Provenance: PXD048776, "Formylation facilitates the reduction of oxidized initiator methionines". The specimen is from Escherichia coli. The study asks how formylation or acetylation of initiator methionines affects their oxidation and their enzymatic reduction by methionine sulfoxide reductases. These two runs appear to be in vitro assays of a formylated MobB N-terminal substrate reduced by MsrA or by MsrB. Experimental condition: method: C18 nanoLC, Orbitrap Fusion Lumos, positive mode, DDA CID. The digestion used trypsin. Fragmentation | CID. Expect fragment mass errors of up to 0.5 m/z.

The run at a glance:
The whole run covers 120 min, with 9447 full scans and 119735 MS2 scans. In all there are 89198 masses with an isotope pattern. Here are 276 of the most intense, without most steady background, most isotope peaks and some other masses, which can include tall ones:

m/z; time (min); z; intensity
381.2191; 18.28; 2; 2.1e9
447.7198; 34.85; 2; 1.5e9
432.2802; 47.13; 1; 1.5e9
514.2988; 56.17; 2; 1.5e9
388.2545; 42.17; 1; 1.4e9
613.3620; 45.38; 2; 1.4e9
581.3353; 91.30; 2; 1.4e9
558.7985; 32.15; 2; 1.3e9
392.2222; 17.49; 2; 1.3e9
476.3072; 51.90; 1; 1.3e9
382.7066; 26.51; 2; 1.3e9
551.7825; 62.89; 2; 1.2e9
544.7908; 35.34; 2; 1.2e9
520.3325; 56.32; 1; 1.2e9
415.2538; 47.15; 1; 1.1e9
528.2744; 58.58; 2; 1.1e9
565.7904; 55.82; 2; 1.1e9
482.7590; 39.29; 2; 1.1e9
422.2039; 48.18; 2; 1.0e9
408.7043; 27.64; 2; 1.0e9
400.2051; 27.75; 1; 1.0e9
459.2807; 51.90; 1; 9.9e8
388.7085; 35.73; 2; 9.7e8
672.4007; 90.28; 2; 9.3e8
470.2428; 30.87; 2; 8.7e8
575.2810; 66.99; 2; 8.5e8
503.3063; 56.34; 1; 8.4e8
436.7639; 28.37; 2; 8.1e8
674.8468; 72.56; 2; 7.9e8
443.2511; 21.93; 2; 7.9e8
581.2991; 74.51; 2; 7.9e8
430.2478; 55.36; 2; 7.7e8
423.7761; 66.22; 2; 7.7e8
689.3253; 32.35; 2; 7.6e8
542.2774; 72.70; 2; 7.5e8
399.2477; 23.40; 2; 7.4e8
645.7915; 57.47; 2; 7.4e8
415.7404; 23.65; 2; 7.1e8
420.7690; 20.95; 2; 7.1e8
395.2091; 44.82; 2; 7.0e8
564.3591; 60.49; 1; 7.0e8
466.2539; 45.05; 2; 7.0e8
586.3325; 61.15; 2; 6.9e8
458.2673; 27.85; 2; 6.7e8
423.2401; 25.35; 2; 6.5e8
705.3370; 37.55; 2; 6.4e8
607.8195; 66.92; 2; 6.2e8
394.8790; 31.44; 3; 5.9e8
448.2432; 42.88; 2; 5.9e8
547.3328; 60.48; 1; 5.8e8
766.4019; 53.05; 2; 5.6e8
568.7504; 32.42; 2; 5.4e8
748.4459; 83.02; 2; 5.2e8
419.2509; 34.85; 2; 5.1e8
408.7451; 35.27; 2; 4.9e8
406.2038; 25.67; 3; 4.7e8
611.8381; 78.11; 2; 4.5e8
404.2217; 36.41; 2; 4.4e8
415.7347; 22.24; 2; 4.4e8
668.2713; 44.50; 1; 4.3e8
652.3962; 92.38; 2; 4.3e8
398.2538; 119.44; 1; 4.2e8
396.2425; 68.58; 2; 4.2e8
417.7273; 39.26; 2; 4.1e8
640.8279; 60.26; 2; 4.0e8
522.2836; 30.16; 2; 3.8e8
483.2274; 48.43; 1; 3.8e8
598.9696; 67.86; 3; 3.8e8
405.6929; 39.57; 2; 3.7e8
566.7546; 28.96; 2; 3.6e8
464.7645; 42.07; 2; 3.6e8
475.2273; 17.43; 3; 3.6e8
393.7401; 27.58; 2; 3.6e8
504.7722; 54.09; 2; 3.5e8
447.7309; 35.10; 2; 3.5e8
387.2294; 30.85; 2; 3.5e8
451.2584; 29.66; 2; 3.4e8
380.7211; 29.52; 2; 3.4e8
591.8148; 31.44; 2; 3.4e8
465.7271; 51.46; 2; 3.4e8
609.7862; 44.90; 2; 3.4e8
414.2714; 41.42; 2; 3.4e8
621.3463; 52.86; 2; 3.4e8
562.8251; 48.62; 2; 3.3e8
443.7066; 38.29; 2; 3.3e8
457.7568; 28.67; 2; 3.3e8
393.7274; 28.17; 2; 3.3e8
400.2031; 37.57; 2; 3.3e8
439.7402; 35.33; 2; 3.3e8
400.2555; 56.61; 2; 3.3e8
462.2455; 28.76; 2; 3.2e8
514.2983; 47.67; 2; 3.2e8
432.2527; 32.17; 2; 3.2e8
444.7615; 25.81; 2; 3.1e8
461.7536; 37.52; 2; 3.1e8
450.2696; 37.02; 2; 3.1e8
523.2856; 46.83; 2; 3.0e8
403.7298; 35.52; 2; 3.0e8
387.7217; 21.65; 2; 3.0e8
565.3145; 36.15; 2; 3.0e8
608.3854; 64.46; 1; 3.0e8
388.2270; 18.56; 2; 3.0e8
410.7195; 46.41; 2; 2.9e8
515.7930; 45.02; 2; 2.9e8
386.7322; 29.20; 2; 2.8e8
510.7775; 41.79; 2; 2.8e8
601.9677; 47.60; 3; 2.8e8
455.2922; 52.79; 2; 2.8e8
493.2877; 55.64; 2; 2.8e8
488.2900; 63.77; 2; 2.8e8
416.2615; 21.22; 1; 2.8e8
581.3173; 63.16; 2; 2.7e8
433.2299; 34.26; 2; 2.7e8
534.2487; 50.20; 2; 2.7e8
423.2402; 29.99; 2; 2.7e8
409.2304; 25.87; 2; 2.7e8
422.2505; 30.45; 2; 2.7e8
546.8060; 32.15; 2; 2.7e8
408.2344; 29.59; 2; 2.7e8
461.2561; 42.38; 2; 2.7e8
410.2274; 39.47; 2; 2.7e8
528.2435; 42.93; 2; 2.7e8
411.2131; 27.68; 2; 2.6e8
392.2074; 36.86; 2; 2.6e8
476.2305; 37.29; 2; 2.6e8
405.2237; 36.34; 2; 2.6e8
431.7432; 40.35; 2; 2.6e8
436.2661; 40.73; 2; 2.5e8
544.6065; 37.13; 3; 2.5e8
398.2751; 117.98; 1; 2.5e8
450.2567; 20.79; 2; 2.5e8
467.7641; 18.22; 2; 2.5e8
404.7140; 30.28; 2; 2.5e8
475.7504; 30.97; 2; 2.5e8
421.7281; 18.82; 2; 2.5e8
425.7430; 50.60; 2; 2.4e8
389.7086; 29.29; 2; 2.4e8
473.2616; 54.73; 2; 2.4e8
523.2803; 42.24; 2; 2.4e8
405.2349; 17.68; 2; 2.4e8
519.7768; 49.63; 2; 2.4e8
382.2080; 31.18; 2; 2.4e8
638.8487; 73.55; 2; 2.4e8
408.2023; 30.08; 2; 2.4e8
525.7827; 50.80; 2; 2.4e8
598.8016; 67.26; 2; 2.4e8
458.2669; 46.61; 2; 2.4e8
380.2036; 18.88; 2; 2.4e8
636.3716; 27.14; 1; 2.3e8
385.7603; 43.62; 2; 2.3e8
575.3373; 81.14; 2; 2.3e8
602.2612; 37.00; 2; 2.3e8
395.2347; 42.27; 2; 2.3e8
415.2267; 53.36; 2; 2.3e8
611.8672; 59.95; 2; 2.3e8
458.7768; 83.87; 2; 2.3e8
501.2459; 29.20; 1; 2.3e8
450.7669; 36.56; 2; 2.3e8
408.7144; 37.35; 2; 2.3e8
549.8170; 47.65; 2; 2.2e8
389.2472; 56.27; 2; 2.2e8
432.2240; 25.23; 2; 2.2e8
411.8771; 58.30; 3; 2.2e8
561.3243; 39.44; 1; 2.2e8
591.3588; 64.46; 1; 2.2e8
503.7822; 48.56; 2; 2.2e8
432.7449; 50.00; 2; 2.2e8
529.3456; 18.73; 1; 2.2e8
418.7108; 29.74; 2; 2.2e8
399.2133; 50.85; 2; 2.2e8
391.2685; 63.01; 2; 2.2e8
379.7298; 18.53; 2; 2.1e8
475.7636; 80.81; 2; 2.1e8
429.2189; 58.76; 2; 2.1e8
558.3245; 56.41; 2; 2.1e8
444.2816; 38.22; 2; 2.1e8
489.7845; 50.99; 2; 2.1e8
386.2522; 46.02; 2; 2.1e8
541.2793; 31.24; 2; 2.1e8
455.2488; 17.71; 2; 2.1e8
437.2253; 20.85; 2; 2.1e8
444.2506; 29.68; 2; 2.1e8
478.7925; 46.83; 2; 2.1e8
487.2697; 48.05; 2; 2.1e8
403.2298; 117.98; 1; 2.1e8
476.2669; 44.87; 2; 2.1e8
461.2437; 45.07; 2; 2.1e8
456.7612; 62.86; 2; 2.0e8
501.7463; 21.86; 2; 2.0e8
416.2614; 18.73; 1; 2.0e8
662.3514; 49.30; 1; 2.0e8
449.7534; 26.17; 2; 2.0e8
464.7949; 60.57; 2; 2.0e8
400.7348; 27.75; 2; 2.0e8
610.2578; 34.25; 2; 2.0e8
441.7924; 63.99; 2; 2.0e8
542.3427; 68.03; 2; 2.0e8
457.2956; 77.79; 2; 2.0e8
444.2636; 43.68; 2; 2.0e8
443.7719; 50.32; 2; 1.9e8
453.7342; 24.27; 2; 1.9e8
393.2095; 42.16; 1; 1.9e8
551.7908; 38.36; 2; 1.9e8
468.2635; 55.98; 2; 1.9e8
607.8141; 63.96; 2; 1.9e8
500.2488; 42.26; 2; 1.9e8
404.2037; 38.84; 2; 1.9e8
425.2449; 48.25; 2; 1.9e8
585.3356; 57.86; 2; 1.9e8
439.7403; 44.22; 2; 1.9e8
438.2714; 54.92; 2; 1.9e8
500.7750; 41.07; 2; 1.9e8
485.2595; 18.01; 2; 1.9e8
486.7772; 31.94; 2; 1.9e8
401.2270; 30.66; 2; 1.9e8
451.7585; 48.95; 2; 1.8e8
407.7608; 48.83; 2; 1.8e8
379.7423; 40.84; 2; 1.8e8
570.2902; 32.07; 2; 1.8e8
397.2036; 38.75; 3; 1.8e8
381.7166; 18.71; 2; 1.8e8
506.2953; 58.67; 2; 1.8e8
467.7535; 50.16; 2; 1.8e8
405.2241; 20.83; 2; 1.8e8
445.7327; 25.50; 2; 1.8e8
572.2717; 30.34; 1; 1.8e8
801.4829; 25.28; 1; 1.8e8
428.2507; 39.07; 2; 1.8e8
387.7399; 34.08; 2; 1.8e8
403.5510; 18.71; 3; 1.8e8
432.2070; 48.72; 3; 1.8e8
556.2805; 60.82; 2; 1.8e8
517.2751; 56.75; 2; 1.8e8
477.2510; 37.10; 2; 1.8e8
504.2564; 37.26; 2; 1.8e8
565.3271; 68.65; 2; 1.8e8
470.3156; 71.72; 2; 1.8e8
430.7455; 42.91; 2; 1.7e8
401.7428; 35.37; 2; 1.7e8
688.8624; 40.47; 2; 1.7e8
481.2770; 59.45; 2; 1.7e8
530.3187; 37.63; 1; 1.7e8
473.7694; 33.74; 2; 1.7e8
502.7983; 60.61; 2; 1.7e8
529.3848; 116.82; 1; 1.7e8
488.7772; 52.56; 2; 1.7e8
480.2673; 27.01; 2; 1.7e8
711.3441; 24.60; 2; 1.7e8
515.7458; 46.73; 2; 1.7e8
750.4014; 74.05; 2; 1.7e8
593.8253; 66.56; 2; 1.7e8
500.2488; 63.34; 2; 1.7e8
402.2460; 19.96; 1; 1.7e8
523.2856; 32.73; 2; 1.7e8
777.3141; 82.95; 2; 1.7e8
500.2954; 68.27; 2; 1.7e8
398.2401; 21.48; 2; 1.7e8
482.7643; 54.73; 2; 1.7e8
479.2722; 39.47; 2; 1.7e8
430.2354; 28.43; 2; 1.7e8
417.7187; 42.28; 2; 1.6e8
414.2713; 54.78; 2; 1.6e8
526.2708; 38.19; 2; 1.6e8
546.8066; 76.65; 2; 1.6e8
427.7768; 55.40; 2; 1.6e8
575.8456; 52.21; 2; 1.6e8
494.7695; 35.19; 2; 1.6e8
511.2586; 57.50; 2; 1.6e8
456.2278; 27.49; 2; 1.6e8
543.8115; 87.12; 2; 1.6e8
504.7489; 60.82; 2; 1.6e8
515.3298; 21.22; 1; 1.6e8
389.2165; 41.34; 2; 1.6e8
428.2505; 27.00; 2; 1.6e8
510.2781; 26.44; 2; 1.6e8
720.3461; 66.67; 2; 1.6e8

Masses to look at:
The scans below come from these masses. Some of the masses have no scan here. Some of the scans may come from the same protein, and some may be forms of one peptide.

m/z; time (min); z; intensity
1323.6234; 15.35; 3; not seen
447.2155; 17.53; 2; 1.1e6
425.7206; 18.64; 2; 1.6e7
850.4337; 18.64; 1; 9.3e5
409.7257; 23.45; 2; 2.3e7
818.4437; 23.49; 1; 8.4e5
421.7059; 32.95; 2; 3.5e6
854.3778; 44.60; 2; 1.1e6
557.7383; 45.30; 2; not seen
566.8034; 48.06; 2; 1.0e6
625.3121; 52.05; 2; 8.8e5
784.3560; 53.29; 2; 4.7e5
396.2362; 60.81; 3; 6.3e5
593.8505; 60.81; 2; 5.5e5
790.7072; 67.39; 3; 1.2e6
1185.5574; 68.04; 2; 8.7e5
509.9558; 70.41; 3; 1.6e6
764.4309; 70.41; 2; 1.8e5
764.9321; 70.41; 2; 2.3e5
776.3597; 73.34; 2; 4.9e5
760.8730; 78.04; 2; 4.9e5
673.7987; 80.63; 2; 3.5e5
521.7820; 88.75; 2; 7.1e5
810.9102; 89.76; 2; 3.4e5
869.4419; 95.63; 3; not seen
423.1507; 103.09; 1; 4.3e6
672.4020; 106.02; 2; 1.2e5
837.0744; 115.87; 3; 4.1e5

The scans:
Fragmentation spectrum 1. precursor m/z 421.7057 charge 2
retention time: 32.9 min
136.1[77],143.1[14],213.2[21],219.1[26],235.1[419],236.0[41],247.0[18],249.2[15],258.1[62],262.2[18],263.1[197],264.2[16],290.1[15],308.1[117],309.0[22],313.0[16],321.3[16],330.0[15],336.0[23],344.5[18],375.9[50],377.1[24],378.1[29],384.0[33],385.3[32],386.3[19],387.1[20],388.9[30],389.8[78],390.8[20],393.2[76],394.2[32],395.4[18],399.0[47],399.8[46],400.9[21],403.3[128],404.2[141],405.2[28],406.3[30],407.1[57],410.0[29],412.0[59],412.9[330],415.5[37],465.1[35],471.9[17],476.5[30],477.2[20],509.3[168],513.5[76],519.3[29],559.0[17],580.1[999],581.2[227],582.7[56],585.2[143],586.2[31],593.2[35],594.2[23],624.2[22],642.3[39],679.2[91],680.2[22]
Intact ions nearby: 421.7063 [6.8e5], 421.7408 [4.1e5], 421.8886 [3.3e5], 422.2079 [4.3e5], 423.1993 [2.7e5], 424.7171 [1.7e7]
Peak assignments: no assignments
Peptide call: no confident match

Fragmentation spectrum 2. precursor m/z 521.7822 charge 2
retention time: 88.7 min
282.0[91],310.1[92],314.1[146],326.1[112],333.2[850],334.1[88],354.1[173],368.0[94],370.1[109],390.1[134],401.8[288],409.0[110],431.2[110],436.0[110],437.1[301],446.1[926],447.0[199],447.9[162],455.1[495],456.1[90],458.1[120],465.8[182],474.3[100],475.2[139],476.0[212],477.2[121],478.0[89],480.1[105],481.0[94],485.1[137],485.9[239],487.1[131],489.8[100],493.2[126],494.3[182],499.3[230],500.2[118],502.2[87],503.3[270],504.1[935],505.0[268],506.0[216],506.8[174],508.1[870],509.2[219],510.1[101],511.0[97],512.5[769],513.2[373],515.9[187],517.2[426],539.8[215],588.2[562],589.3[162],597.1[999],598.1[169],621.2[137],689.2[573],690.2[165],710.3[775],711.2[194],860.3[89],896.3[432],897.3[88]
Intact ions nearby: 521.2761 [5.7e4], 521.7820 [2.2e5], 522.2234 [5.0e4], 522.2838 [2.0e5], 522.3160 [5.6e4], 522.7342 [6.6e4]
Peak assignments: 333.2 [y2]; 446.1 [y3]; 517.2 [y4]; 588.2 [y5]; 689.2 [y6]; 401.8 [y7²⁺]; 354.1 [b3]; 455.1 [b4]; 597.1 [b6]; 710.3 [b7]; 896.3 [b8]; 437.1 [b4-H2O]; 326.1 [a3]; 512.5 [p-H2O²⁺]; 447.0 [y3 13C]; 456.1 [b4 13C]; 589.3 [y5 13C]; 598.1 [b6 13C]; 690.2 [y6 13C]; 711.2 [b7 13C]; 897.3 [b8 13C]
Peptide call: [Gln->pyro-Glu]-QEITAALWK
ID confidence: 99%

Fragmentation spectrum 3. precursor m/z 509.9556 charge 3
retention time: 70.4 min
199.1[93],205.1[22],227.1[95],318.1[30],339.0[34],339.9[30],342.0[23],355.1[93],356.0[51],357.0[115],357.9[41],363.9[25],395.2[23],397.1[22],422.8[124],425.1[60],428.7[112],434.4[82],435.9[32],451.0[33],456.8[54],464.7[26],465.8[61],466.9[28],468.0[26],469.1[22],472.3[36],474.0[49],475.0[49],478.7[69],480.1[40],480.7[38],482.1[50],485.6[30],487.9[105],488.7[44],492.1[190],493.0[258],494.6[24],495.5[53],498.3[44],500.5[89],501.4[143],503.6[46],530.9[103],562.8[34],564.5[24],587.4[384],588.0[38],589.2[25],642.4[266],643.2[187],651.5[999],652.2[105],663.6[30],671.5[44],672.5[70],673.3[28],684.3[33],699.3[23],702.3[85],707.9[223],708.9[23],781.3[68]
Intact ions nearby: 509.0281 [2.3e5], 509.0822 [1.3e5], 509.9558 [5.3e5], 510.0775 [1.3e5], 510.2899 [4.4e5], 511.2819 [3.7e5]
Peak assignments: 493.0 [y4]; 422.8 [y7²⁺]; 530.9 [y9²⁺]; 587.4 [y10²⁺]; 651.5 [y11²⁺]; 707.9 [y12²⁺]; 227.1 [b2]; 355.1 [b3]; 684.3 [b6]; 642.4 [y11-H2O²⁺]; 199.1 [a2]
Peptide call: ILQITDTHLFAQK
ID confidence: 99%

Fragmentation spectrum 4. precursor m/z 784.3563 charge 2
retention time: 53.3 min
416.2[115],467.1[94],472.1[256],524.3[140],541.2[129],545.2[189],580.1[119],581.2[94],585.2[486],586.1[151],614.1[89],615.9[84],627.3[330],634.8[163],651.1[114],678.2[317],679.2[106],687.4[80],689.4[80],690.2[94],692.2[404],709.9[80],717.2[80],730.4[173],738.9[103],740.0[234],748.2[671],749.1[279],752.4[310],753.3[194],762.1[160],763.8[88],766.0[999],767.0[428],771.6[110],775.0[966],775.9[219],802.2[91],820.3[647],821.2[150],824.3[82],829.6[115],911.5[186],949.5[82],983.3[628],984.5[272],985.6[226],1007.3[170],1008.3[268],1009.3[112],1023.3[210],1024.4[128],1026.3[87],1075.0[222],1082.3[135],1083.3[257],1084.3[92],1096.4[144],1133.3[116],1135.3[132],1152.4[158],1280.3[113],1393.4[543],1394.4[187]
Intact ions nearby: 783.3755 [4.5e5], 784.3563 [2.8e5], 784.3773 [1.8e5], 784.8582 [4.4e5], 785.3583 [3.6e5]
Peak assignments: 416.2 [y3]; 545.2 [y4]; 692.2 [y5]; 820.3 [y6]; 983.3 [y7]; 1096.4 [y8]; 634.8 [y10²⁺]; 678.2 [y11²⁺]; 472.1 [b5]; 585.2 [b6]; 748.2 [b7]; 1023.3 [b9]; 1152.4 [b10]; 1280.3 [b11]; 1393.4 [b12]; 1135.3 [b10-NH3]; 775.0 [p-H2O²⁺]; 586.1 [b6 13C]; 749.1 [b7 13C]; 821.2 [y6 13C]; 984.5 [y7 13C]; 1024.4 [b9 13C]; 1394.4 [b12 13C]
Peptide call: [Gln->pyro-Glu]-QTSGDLYQM[Oxidation]EQIR
ID confidence: 99%

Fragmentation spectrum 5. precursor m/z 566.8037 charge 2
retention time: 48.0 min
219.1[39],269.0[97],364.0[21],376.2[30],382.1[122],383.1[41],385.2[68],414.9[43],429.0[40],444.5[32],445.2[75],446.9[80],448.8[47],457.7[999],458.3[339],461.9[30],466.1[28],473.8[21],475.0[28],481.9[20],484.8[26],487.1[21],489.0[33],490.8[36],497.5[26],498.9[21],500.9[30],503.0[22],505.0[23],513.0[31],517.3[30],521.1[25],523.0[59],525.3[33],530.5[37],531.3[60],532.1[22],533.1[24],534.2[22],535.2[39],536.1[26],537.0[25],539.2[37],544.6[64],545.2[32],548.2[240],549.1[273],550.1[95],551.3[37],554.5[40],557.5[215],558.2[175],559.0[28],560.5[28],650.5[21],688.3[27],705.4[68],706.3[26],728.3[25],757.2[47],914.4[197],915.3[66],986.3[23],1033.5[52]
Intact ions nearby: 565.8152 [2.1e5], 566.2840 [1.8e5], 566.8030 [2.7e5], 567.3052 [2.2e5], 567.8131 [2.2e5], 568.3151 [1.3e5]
Peak assignments: 376.2 [y4]; 688.3 [y7]; 914.4 [y9]; 457.7 [y9²⁺]; 219.1 [b2]; 445.2 [b4]; 757.2 [b7]; 986.3 [b10]; 557.5 [p-H2O²⁺]
Peptide call: FAPEQAISAAK
ID confidence: 99%

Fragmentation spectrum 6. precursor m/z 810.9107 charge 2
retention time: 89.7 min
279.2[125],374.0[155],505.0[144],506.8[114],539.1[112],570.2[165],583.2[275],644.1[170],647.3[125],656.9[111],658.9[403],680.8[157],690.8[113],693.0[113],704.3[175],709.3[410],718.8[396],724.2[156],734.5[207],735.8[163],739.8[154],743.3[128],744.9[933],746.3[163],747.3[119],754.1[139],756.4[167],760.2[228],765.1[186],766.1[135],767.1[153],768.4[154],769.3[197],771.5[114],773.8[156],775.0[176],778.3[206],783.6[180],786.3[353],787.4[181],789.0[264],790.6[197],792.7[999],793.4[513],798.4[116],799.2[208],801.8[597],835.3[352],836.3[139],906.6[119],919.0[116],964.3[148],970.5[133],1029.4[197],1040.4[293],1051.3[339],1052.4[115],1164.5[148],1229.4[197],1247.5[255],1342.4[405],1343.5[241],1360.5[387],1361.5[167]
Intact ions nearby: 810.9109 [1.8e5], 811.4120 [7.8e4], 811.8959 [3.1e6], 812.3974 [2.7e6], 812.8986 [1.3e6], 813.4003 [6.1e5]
Peak assignments: 374.0 [y4]; 835.3 [y8]; 964.3 [y9]; 1051.3 [y10]; 1164.5 [y11]; 570.2 [b5]; 786.3 [b7]; 1247.5 [b11]; 1360.5 [b12]; 768.4 [b7-H2O]; 1029.4 [b9-H2O]; 801.8 [p-H2O²⁺]; 787.4 [b7 13C]; 836.3 [y8 13C]; 1052.4 [y10 13C]; 1361.5 [b12 13C]
Peptide call: LTEILSETC[Carbamidomethyl]SIIGAN
ID confidence: 99%

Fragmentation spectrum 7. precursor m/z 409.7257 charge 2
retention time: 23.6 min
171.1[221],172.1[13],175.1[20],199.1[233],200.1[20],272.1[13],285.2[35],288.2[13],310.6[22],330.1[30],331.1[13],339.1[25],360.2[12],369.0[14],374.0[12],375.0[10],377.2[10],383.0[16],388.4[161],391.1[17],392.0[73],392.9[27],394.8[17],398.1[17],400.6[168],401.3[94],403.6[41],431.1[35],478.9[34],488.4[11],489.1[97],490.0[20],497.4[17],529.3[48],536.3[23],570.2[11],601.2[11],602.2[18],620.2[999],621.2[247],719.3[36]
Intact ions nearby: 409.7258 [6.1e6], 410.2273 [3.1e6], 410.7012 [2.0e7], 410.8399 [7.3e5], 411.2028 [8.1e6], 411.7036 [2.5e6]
Peak assignments: 489.1 [y5]; 620.2 [y6]; 310.6 [y6²⁺]; 719.3 [y7]; 199.1 [b2]; 330.1 [b3]; 431.1 [b4]; 171.1 [a2]; 400.6 [p-H2O²⁺]; 490.0 [y5 13C]; 621.2 [y6 13C]
Peptide call: VVMTGPSK
ID confidence: 99%

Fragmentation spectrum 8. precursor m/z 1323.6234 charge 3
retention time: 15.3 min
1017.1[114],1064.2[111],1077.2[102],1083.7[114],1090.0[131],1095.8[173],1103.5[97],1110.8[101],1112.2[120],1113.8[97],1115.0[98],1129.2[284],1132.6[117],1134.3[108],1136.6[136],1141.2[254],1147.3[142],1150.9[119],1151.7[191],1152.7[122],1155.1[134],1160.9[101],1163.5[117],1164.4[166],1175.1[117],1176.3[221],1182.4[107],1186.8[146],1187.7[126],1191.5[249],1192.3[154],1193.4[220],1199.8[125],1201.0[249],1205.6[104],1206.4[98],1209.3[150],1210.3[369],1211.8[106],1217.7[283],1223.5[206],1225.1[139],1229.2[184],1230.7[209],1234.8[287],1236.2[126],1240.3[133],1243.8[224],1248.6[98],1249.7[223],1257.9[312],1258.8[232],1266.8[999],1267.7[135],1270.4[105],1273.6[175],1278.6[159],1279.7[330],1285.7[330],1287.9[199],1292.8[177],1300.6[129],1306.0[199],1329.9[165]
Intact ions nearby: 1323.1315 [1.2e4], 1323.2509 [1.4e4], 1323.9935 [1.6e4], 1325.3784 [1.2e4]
Peak assignments: no assignments
Peptide call: no reliable match

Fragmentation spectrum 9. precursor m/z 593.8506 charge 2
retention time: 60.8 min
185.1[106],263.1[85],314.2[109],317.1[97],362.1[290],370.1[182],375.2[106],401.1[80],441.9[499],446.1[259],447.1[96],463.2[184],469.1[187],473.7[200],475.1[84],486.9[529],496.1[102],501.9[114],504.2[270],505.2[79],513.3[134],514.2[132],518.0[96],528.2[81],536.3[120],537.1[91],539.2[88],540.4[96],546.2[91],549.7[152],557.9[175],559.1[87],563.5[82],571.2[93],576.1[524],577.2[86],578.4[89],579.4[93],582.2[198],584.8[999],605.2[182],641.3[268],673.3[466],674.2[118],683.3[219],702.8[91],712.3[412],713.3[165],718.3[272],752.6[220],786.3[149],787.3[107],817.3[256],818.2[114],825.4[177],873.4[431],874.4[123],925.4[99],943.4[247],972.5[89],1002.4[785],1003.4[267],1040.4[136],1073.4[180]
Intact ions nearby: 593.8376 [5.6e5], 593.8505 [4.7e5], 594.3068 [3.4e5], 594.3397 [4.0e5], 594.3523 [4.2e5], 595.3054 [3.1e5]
Peak assignments: 513.3 [y4]; 641.3 [y5]; 712.3 [y6]; 825.4 [y7]; 972.5 [y8]; 486.9 [y8²⁺]; 536.3 [y9²⁺]; 362.1 [b3]; 475.1 [b4]; 546.2 [b5]; 943.4 [b8]; 1040.4 [b9]; 528.2 [b5-H2O]; 925.4 [b8-H2O]; 584.8 [p-H2O²⁺]; 713.3 [y6 13C]
Peptide call: DVFLAQIRPK
ID confidence: 99%

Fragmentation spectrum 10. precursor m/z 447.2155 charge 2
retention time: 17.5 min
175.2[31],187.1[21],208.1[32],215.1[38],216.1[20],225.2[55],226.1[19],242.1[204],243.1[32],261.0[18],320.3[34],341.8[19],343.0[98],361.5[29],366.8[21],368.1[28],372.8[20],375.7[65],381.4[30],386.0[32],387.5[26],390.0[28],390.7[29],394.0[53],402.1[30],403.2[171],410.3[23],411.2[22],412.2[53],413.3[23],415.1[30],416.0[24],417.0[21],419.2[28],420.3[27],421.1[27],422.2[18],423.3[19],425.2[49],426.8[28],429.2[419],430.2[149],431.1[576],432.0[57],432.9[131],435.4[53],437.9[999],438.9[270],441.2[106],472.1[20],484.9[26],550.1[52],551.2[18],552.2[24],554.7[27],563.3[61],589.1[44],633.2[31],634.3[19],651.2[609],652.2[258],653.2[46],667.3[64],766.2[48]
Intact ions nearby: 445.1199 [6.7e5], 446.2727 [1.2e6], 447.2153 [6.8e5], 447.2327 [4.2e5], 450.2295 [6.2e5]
Peak assignments: 261.0 [y2]; 550.1 [y4]; 651.2 [y5]; 242.1 [b2]; 343.0 [b3]; 472.1 [b4]; 403.2 [y3-H2O]; 633.2 [y5-H2O]; 225.2 [b2-NH3]; 437.9 [p-H2O²⁺]; 551.2 [y4 13C]; 652.2 [y5 13C]
Peptide call: LQTEC[Carbamidomethyl]NK selected as M+1
ID confidence: 98%

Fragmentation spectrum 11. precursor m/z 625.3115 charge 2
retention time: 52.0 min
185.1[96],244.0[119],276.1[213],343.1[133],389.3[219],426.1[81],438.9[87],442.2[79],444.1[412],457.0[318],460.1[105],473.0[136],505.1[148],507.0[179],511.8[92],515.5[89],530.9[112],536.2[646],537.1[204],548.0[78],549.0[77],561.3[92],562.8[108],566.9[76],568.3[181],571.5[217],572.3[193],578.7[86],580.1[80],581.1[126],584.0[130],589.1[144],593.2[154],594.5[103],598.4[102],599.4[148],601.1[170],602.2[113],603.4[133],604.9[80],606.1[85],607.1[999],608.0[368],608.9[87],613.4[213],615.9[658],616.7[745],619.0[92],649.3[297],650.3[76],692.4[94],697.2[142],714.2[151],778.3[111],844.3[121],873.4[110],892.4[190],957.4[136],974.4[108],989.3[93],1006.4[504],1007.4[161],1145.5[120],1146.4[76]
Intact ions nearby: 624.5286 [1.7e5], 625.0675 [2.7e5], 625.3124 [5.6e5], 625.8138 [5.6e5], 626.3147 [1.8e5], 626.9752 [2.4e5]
Peak assignments: 276.1 [y2]; 389.3 [y3]; 536.2 [y4]; 649.3 [y5]; 778.3 [y6]; 892.4 [y7]; 1006.4 [y8]; 568.3 [y9²⁺]; 244.0 [b2]; 601.1 [b5]; 714.2 [b6]; 974.4 [b8]; 584.0 [b5-NH3]; 697.2 [b6-NH3]; 844.3 [b7-NH3]; 957.4 [b8-NH3]; 444.1 [a4]; 615.9 [p-H2O²⁺]; 537.1 [y4 13C]; 650.3 [y5 13C]; 1007.4 [y8 13C]
Peptide call: NENNEIFITR
ID confidence: 99%

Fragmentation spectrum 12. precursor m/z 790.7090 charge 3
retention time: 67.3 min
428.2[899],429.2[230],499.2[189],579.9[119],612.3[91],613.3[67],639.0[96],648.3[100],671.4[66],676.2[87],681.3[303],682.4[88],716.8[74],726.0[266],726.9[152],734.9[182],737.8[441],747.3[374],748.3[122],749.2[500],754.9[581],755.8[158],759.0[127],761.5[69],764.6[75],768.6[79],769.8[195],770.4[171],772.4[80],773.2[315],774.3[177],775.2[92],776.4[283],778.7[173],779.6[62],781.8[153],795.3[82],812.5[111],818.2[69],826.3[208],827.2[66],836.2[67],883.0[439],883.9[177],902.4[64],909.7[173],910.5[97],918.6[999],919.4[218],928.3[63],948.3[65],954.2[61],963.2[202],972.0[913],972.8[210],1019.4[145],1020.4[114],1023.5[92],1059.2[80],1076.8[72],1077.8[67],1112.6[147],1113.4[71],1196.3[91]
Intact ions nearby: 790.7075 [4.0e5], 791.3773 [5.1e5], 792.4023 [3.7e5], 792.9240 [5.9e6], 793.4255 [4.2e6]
Peak assignments: no assignments
Peptide call: no peptide assigned

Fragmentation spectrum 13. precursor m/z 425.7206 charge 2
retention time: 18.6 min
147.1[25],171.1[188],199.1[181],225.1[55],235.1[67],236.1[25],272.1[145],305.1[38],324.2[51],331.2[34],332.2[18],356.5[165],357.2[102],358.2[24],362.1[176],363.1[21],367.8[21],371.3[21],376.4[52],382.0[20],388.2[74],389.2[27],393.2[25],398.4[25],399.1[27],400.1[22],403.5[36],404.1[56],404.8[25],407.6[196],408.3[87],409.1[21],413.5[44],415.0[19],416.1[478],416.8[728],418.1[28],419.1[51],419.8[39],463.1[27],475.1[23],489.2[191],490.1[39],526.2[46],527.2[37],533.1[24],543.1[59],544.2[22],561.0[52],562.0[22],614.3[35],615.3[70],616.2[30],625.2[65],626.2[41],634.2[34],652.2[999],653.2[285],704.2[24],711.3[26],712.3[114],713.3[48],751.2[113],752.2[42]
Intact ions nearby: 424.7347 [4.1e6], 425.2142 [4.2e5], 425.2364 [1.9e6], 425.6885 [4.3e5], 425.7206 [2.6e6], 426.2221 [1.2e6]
Against scan 7, the neutral mass is about 31.99 Da heavier. Shared peaks include that scan's b2 and y5. Shifted by that mass: scan 7's b3 to 362.1, b4 to 463.1, y6 to 652.2, y7 to 751.2.
Peak assignments: 147.1 [y1]; 331.2 [y3]; 388.2 [y4]; 489.2 [y5]; 652.2 [y6]; 751.2 [y7]; 199.1 [b2]; 362.1 [b3]; 463.1 [b4]; 171.1 [a2]; 416.8 [p-H2O²⁺]; 363.1 [b3 13C]; 389.2 [y4 13C]; 490.1 [y5 13C]; 653.2 [y6 13C]; 752.2 [y7 13C]
Peptide call: VVM[Dioxidation]TGPSK
ID confidence: 90%

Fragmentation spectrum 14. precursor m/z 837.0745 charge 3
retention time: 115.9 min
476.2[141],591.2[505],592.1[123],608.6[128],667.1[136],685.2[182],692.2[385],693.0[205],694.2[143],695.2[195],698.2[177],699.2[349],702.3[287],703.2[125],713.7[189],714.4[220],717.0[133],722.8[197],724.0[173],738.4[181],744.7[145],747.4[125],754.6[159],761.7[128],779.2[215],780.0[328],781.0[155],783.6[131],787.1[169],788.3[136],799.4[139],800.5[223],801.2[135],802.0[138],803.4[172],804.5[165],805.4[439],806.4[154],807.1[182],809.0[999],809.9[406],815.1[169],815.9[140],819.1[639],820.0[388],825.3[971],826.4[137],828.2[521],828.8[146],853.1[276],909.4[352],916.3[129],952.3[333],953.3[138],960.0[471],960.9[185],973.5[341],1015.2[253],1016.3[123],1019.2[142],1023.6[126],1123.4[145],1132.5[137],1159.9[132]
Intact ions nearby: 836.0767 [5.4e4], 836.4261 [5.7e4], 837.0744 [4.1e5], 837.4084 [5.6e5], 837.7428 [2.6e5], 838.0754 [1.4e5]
Peak assignments: 476.2 [y4]; 591.2 [y5]; 692.2 [y6]; 805.4 [y7]; 952.3 [y8]; 702.3 [b6]; 916.3 [b8]; 1015.2 [b9]; 722.8 [b14²⁺]; 779.2 [b15²⁺]; 853.1 [b16²⁺]; 909.4 [b17²⁺]; 960.0 [b18²⁺]; 1132.5 [b21²⁺]; 592.1 [y5 13C]; 693.0 [y6 13C]; 703.2 [b6 13C]; 806.4 [y7 13C]; 953.3 [y8 13C]; 1016.3 [b9 13C]
Peptide call: W[Oxidation]DEVGVDVVAEATGLFLTDETAR
ID confidence: 35%

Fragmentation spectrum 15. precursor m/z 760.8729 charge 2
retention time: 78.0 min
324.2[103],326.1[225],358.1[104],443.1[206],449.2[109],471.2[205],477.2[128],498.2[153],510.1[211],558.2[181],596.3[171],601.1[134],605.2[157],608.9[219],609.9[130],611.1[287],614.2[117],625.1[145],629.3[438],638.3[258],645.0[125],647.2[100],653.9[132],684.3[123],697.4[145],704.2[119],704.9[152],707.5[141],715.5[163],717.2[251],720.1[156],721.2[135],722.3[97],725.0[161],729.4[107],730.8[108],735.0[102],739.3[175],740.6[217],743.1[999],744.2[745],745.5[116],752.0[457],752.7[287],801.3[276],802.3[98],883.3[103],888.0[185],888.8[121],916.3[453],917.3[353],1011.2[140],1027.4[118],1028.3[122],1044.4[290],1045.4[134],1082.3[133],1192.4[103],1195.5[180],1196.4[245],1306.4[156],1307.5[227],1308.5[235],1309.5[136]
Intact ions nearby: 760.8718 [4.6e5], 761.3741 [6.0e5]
Peak assignments: 326.1 [y3]; 510.1 [y5]; 638.3 [y6]; 801.3 [y7]; 916.3 [y8]; 1044.4 [y9]; 596.3 [y10²⁺]; 1306.4 [y11]; 653.9 [y11²⁺]; 704.2 [y12²⁺]; 477.2 [b4]; 605.2 [b5]; 883.3 [b7]; 1082.3 [b9]; 1195.5 [b10]; 1308.5 [b11]; 1027.4 [y9-NH3]; 449.2 [a4]; 752.0 [p-H2O²⁺]; 802.3 [y7 13C]; 1045.4 [y9 13C]; 1309.5 [b11 13C]
Peptide call: ITDFQDYQAIIGH
ID confidence: 99%

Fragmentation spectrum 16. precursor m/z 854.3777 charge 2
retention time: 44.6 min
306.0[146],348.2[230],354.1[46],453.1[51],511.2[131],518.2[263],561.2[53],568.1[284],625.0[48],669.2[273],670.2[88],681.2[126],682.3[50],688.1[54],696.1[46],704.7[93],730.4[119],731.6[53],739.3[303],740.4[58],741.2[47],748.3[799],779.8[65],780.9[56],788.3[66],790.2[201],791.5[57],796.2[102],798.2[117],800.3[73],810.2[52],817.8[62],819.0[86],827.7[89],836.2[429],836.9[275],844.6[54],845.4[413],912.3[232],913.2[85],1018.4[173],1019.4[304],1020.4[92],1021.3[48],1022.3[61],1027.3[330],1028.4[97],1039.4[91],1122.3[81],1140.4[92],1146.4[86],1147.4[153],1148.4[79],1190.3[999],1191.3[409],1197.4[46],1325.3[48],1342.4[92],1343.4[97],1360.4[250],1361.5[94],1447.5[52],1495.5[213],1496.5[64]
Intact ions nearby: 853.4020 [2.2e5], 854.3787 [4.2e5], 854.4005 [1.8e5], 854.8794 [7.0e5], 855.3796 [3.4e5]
Peak assignments: 348.2 [y3]; 511.2 [y4]; 568.1 [y5]; 669.2 [y6]; 798.2 [y7]; 912.3 [y8]; 1027.3 [y9]; 1190.3 [y10]; 704.7 [y11²⁺]; 1495.5 [y12]; 748.3 [y12²⁺]; 518.2 [b4]; 681.2 [b5]; 796.2 [b6]; 1039.4 [b8]; 1140.4 [b9]; 1197.4 [b10]; 1360.4 [b11]; 1447.5 [b12]; 739.3 [y12-H2O²⁺]; 1022.3 [b8-NH3]; 1122.3 [b9-H2O]; 1342.4 [b11-H2O]; 1343.4 [b11-NH3]; 845.4 [p-H2O²⁺]; 670.2 [y6 13C]; 682.3 [b5 13C]; 913.2 [y8 13C]; 1028.4 [y9 13C]; 1191.3 [y10 13C]; 1361.5 [b11 13C]; 1496.5 [y12 13C]
Peptide call: LVSW[Dioxidation]YDNETGYSNK
ID confidence: 90%

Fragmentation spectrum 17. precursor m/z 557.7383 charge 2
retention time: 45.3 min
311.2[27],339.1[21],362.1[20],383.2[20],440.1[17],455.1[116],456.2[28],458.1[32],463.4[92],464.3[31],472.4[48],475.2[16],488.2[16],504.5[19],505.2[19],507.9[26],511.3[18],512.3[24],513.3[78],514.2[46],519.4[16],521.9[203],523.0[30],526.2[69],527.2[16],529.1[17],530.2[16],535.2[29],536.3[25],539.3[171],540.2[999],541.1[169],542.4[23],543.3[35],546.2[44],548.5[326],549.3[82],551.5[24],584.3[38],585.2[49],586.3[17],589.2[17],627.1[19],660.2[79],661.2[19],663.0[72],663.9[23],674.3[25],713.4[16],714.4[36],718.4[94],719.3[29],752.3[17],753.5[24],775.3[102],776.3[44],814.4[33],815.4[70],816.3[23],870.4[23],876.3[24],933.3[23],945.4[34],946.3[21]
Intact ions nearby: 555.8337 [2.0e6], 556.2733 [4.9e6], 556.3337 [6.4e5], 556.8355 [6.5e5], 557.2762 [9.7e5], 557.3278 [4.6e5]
Peak assignments: 455.1 [y4]; 526.2 [y5]; 660.2 [b6]; 876.3 [b8]; 933.3 [b9]; 548.5 [p-H2O²⁺]; 456.2 [y4 13C]; 527.2 [y5 13C]; 661.2 [b6 13C]
Peptide call: FQPDTASEGY
ID confidence: 95%

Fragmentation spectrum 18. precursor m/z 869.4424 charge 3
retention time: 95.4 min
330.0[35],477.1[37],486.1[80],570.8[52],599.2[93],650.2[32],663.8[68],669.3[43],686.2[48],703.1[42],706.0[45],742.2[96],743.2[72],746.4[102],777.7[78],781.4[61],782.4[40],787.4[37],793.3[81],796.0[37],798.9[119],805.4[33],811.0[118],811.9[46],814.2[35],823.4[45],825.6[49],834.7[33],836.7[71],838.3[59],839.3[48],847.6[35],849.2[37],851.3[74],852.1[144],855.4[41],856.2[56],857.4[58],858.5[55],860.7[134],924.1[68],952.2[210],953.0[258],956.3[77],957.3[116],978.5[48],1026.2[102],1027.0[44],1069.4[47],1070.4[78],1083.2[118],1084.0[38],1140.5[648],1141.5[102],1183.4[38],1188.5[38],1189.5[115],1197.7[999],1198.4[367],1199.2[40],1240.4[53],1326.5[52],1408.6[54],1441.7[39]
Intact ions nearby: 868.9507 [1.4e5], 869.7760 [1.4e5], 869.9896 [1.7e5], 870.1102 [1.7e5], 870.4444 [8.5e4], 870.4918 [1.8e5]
Peak assignments: 857.4 [y8]; 746.4 [y14²⁺]; 811.0 [y15²⁺]; 924.1 [y17²⁺]; 953.0 [y18²⁺]; 1026.2 [y19²⁺]; 1083.2 [y20²⁺]; 1140.5 [y21²⁺]; 1197.7 [y22²⁺]; 798.9 [y22³⁺]; 742.2 [b7-H2O]; 855.4 [b8-H2O]
Peptide call: VINDNFGIIEGLM[Dioxidation]TTVHATTATQK
ID confidence: 40%

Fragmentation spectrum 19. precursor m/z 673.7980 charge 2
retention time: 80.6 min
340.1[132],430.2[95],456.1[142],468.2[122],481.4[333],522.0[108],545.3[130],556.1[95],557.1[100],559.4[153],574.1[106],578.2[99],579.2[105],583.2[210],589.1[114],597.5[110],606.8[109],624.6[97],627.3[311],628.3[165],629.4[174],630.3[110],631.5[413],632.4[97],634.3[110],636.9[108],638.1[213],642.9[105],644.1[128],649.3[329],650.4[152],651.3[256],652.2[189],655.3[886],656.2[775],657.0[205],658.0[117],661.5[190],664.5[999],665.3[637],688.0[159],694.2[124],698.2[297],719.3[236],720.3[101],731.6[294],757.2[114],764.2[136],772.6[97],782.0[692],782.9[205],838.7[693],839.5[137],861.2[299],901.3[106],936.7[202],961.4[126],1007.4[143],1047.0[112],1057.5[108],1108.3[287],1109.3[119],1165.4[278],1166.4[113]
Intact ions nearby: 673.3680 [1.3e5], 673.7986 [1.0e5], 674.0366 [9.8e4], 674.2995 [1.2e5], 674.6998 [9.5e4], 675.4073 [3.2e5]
Peak assignments: 340.1 [y3]; 583.2 [y5]; 698.2 [y6]; 861.2 [y7]; 649.3 [b5]; 764.2 [b6]; 1007.4 [b8]; 1108.3 [b9]; 1165.4 [b10]; 468.2 [b4-H2O]; 664.5 [p-H2O²⁺]; 650.4 [b5 13C]; 1109.3 [b9 13C]; 1166.4 [b10 13C]
Peptide call: LVSWYDNETGY
ID confidence: 99%

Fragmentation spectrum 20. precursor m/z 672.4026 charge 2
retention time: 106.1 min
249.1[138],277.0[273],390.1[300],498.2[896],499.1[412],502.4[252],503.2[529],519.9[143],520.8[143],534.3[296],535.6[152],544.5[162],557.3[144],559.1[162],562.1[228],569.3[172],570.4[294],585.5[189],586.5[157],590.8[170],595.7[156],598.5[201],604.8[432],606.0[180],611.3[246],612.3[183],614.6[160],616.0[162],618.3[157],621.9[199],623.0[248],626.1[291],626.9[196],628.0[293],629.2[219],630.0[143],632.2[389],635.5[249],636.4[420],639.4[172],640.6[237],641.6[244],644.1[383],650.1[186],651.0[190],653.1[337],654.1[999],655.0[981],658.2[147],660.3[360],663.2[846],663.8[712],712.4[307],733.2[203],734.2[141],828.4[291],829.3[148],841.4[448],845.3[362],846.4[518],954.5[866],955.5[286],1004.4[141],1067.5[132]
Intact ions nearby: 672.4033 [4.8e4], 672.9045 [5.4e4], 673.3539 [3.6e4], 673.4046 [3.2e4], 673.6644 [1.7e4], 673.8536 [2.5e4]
Peak assignments: 498.2 [y4]; 611.3 [y5]; 712.4 [y6]; 841.4 [y7]; 954.5 [y8]; 1067.5 [y9]; 534.3 [y9²⁺]; 590.8 [y10²⁺]; 277.0 [b2]; 390.1 [b3]; 503.2 [b4]; 632.2 [b5]; 733.2 [b6]; 846.4 [b7]; 828.4 [b7-H2O]; 249.1 [a2]; 663.2 [p-H2O²⁺]; 829.3 [b7-H2O 13C]; 955.5 [y8 13C]
Peptide call: M[Dioxidation]LIIETLPLLR
ID confidence: 90%

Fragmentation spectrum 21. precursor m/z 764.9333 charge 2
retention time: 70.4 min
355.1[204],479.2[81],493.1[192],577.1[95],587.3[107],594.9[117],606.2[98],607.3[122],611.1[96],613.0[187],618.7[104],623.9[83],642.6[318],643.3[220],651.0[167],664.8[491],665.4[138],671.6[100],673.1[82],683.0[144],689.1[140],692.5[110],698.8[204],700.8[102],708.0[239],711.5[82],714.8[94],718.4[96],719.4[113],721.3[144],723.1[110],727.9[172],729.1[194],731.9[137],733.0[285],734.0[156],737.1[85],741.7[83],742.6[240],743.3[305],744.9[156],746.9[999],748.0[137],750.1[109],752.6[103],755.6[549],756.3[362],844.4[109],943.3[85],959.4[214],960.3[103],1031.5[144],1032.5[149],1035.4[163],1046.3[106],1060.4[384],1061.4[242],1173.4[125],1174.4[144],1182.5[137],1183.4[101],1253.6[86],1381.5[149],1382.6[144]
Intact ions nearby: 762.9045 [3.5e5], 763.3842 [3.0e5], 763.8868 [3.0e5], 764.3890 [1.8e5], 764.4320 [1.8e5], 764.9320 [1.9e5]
Peak assignments: 493.1 [y4]; 606.2 [y5]; 743.3 [y6]; 844.4 [y7]; 959.4 [y8]; 1060.4 [y9]; 1173.4 [y10]; 587.3 [y10²⁺]; 708.0 [y12²⁺]; 355.1 [b3]; 1035.4 [b9]; 1182.5 [b10]; 1253.6 [b11]; 1381.5 [b12]; 755.6 [p-H2O²⁺]; 960.3 [y8 13C]; 1061.4 [y9 13C]; 1183.4 [b10 13C]; 1382.6 [b12 13C]
Peptide call: ILQITDTHLFAQK selected as M+1
ID confidence: 99%

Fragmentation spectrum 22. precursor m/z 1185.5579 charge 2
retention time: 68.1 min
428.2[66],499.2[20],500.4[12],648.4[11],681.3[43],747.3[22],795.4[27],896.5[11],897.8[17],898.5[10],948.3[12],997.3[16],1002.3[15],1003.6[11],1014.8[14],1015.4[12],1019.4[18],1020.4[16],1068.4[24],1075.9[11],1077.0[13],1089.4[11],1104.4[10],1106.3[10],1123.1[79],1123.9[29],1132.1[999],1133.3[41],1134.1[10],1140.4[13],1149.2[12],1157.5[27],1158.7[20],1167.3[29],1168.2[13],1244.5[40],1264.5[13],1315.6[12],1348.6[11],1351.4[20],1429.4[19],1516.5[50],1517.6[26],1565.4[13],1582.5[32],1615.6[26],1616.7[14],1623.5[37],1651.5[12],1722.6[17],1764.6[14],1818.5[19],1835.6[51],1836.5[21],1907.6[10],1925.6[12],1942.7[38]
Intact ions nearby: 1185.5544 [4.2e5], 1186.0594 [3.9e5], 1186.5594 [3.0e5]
Peak assignments: no assignments
Peptide call: none found

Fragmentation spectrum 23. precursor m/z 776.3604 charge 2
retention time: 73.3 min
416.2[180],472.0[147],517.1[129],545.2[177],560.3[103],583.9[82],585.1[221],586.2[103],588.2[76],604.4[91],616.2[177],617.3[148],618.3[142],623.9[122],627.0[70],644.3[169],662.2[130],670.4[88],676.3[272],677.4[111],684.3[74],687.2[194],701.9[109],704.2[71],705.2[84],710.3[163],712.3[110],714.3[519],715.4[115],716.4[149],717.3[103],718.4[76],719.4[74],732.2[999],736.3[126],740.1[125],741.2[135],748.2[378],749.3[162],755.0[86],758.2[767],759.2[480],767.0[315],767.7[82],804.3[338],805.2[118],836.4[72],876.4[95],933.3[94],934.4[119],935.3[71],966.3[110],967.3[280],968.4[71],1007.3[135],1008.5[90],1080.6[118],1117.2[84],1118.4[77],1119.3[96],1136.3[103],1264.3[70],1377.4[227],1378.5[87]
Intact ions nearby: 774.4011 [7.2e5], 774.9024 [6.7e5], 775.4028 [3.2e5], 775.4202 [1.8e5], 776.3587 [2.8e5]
Relative to scan 4, the neutral mass is about 15.99 Da lighter. The peaks in common include that scan's b5, b6, b7, y3 and y4. Shifted by that mass: that scan's b9 to 1007.3, b10 to 1136.3, b11 to 1264.3, b12 to 1377.4, y5 to 676.3.
Peak assignments: 416.2 [y3]; 545.2 [y4]; 676.3 [y5]; 804.3 [y6]; 967.3 [y7]; 1080.6 [y8]; 627.0 [y10²⁺]; 670.4 [y11²⁺]; 472.0 [b5]; 585.1 [b6]; 748.2 [b7]; 876.4 [b8]; 1007.3 [b9]; 1136.3 [b10]; 1264.3 [b11]; 1377.4 [b12]; 1119.3 [b10-NH3]; 767.0 [p-H2O²⁺]; 586.2 [b6 13C]; 677.4 [y5 13C]; 749.3 [b7 13C]; 805.2 [y6 13C]; 968.4 [y7 13C]; 1008.5 [b9 13C]; 1378.5 [b12 13C]
Peptide call: [Gln->pyro-Glu]-QTSGDLYQMEQIR
ID confidence: 99%

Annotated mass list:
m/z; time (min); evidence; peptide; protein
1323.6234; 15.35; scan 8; unassigned; -
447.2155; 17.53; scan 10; LQTEC[Carbamidomethyl]NK selected as M+1; nanA
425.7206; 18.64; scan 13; VVM[Dioxidation]TGPSK; gapA
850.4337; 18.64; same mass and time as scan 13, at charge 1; VVM[Dioxidation]TGPSK; gapA
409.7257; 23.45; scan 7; VVMTGPSK; gapA
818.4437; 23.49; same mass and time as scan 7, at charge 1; VVMTGPSK; gapA
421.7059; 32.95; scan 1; unassigned; -
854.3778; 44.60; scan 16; LVSW[Dioxidation]YDNETGYSNK; gapA
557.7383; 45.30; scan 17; FQPDTASEGY; cpdA
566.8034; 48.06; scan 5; FAPEQAISAAK; bdcR
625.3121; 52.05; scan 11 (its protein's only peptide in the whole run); NENNEIFITR; mutT (rests on one peptide)
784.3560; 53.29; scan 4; [Gln->pyro-Glu]-QTSGDLYQM[Oxidation]EQIR; nanA
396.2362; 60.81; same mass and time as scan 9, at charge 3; DVFLAQIRPK; lptF
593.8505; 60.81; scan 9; DVFLAQIRPK; lptF
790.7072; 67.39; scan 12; unassigned; -
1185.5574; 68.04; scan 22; unassigned; -
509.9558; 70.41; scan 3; ILQITDTHLFAQK; cpdA
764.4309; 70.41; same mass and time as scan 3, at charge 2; ILQITDTHLFAQK; cpdA
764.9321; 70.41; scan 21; ILQITDTHLFAQK selected as M+1; cpdA
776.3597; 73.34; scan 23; [Gln->pyro-Glu]-QTSGDLYQMEQIR; nanA
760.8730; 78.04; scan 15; ITDFQDYQAIIGH; lptF
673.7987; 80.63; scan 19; LVSWYDNETGY; gapA
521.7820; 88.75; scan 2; [Gln->pyro-Glu]-QEITAALWK; speD
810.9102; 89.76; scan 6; LTEILSETC[Carbamidomethyl]SIIGAN; speD
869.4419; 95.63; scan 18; VINDNFGIIEGLM[Dioxidation]TTVHATTATQK (only a guess); gapA, if the peptide is right
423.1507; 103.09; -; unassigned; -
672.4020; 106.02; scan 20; M[Dioxidation]LIIETLPLLR; panC
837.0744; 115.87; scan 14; W[Oxidation]DEVGVDVVAEATGLFLTDETAR (only a guess); gapA, if the peptide is right

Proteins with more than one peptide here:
- Scans 2 and 6: 2 peptides of S-adenosylmethionine decarboxylase proenzyme (speD, P0A7F7). These scans cover residues 48-62 and 242-250 of its 264 residues.
- Scans 3, 17 and 21: 2 peptides of 3',5'-cyclic adenosine monophosphate phosphodiesterase CpdA (cpdA, P0AEW5). These scans cover residues 17-29 and 266-275 of its 275 residues.
- Scans 4, 10 and 23: 2 peptides of N-acetylneuraminate lyase (nanA, P0A6L5). These scans cover residues 166-178 and 235-241 of its 297 residues.
- Scans 7, 13, 16 and 19: 3 peptides of Glyceraldehyde-3-phosphate dehydrogenase A (gapA, P0A9B4). These scans cover residues 117-124 and 308-321 of its 331 residues. Scans 14 and 18 may belong here too.
- Scans 9 and 15: 2 peptides of Lipopolysaccharide export system permease protein LptF (lptF, P0AFA0). These scans cover residues 171-180 and 224-236 of its 366 residues.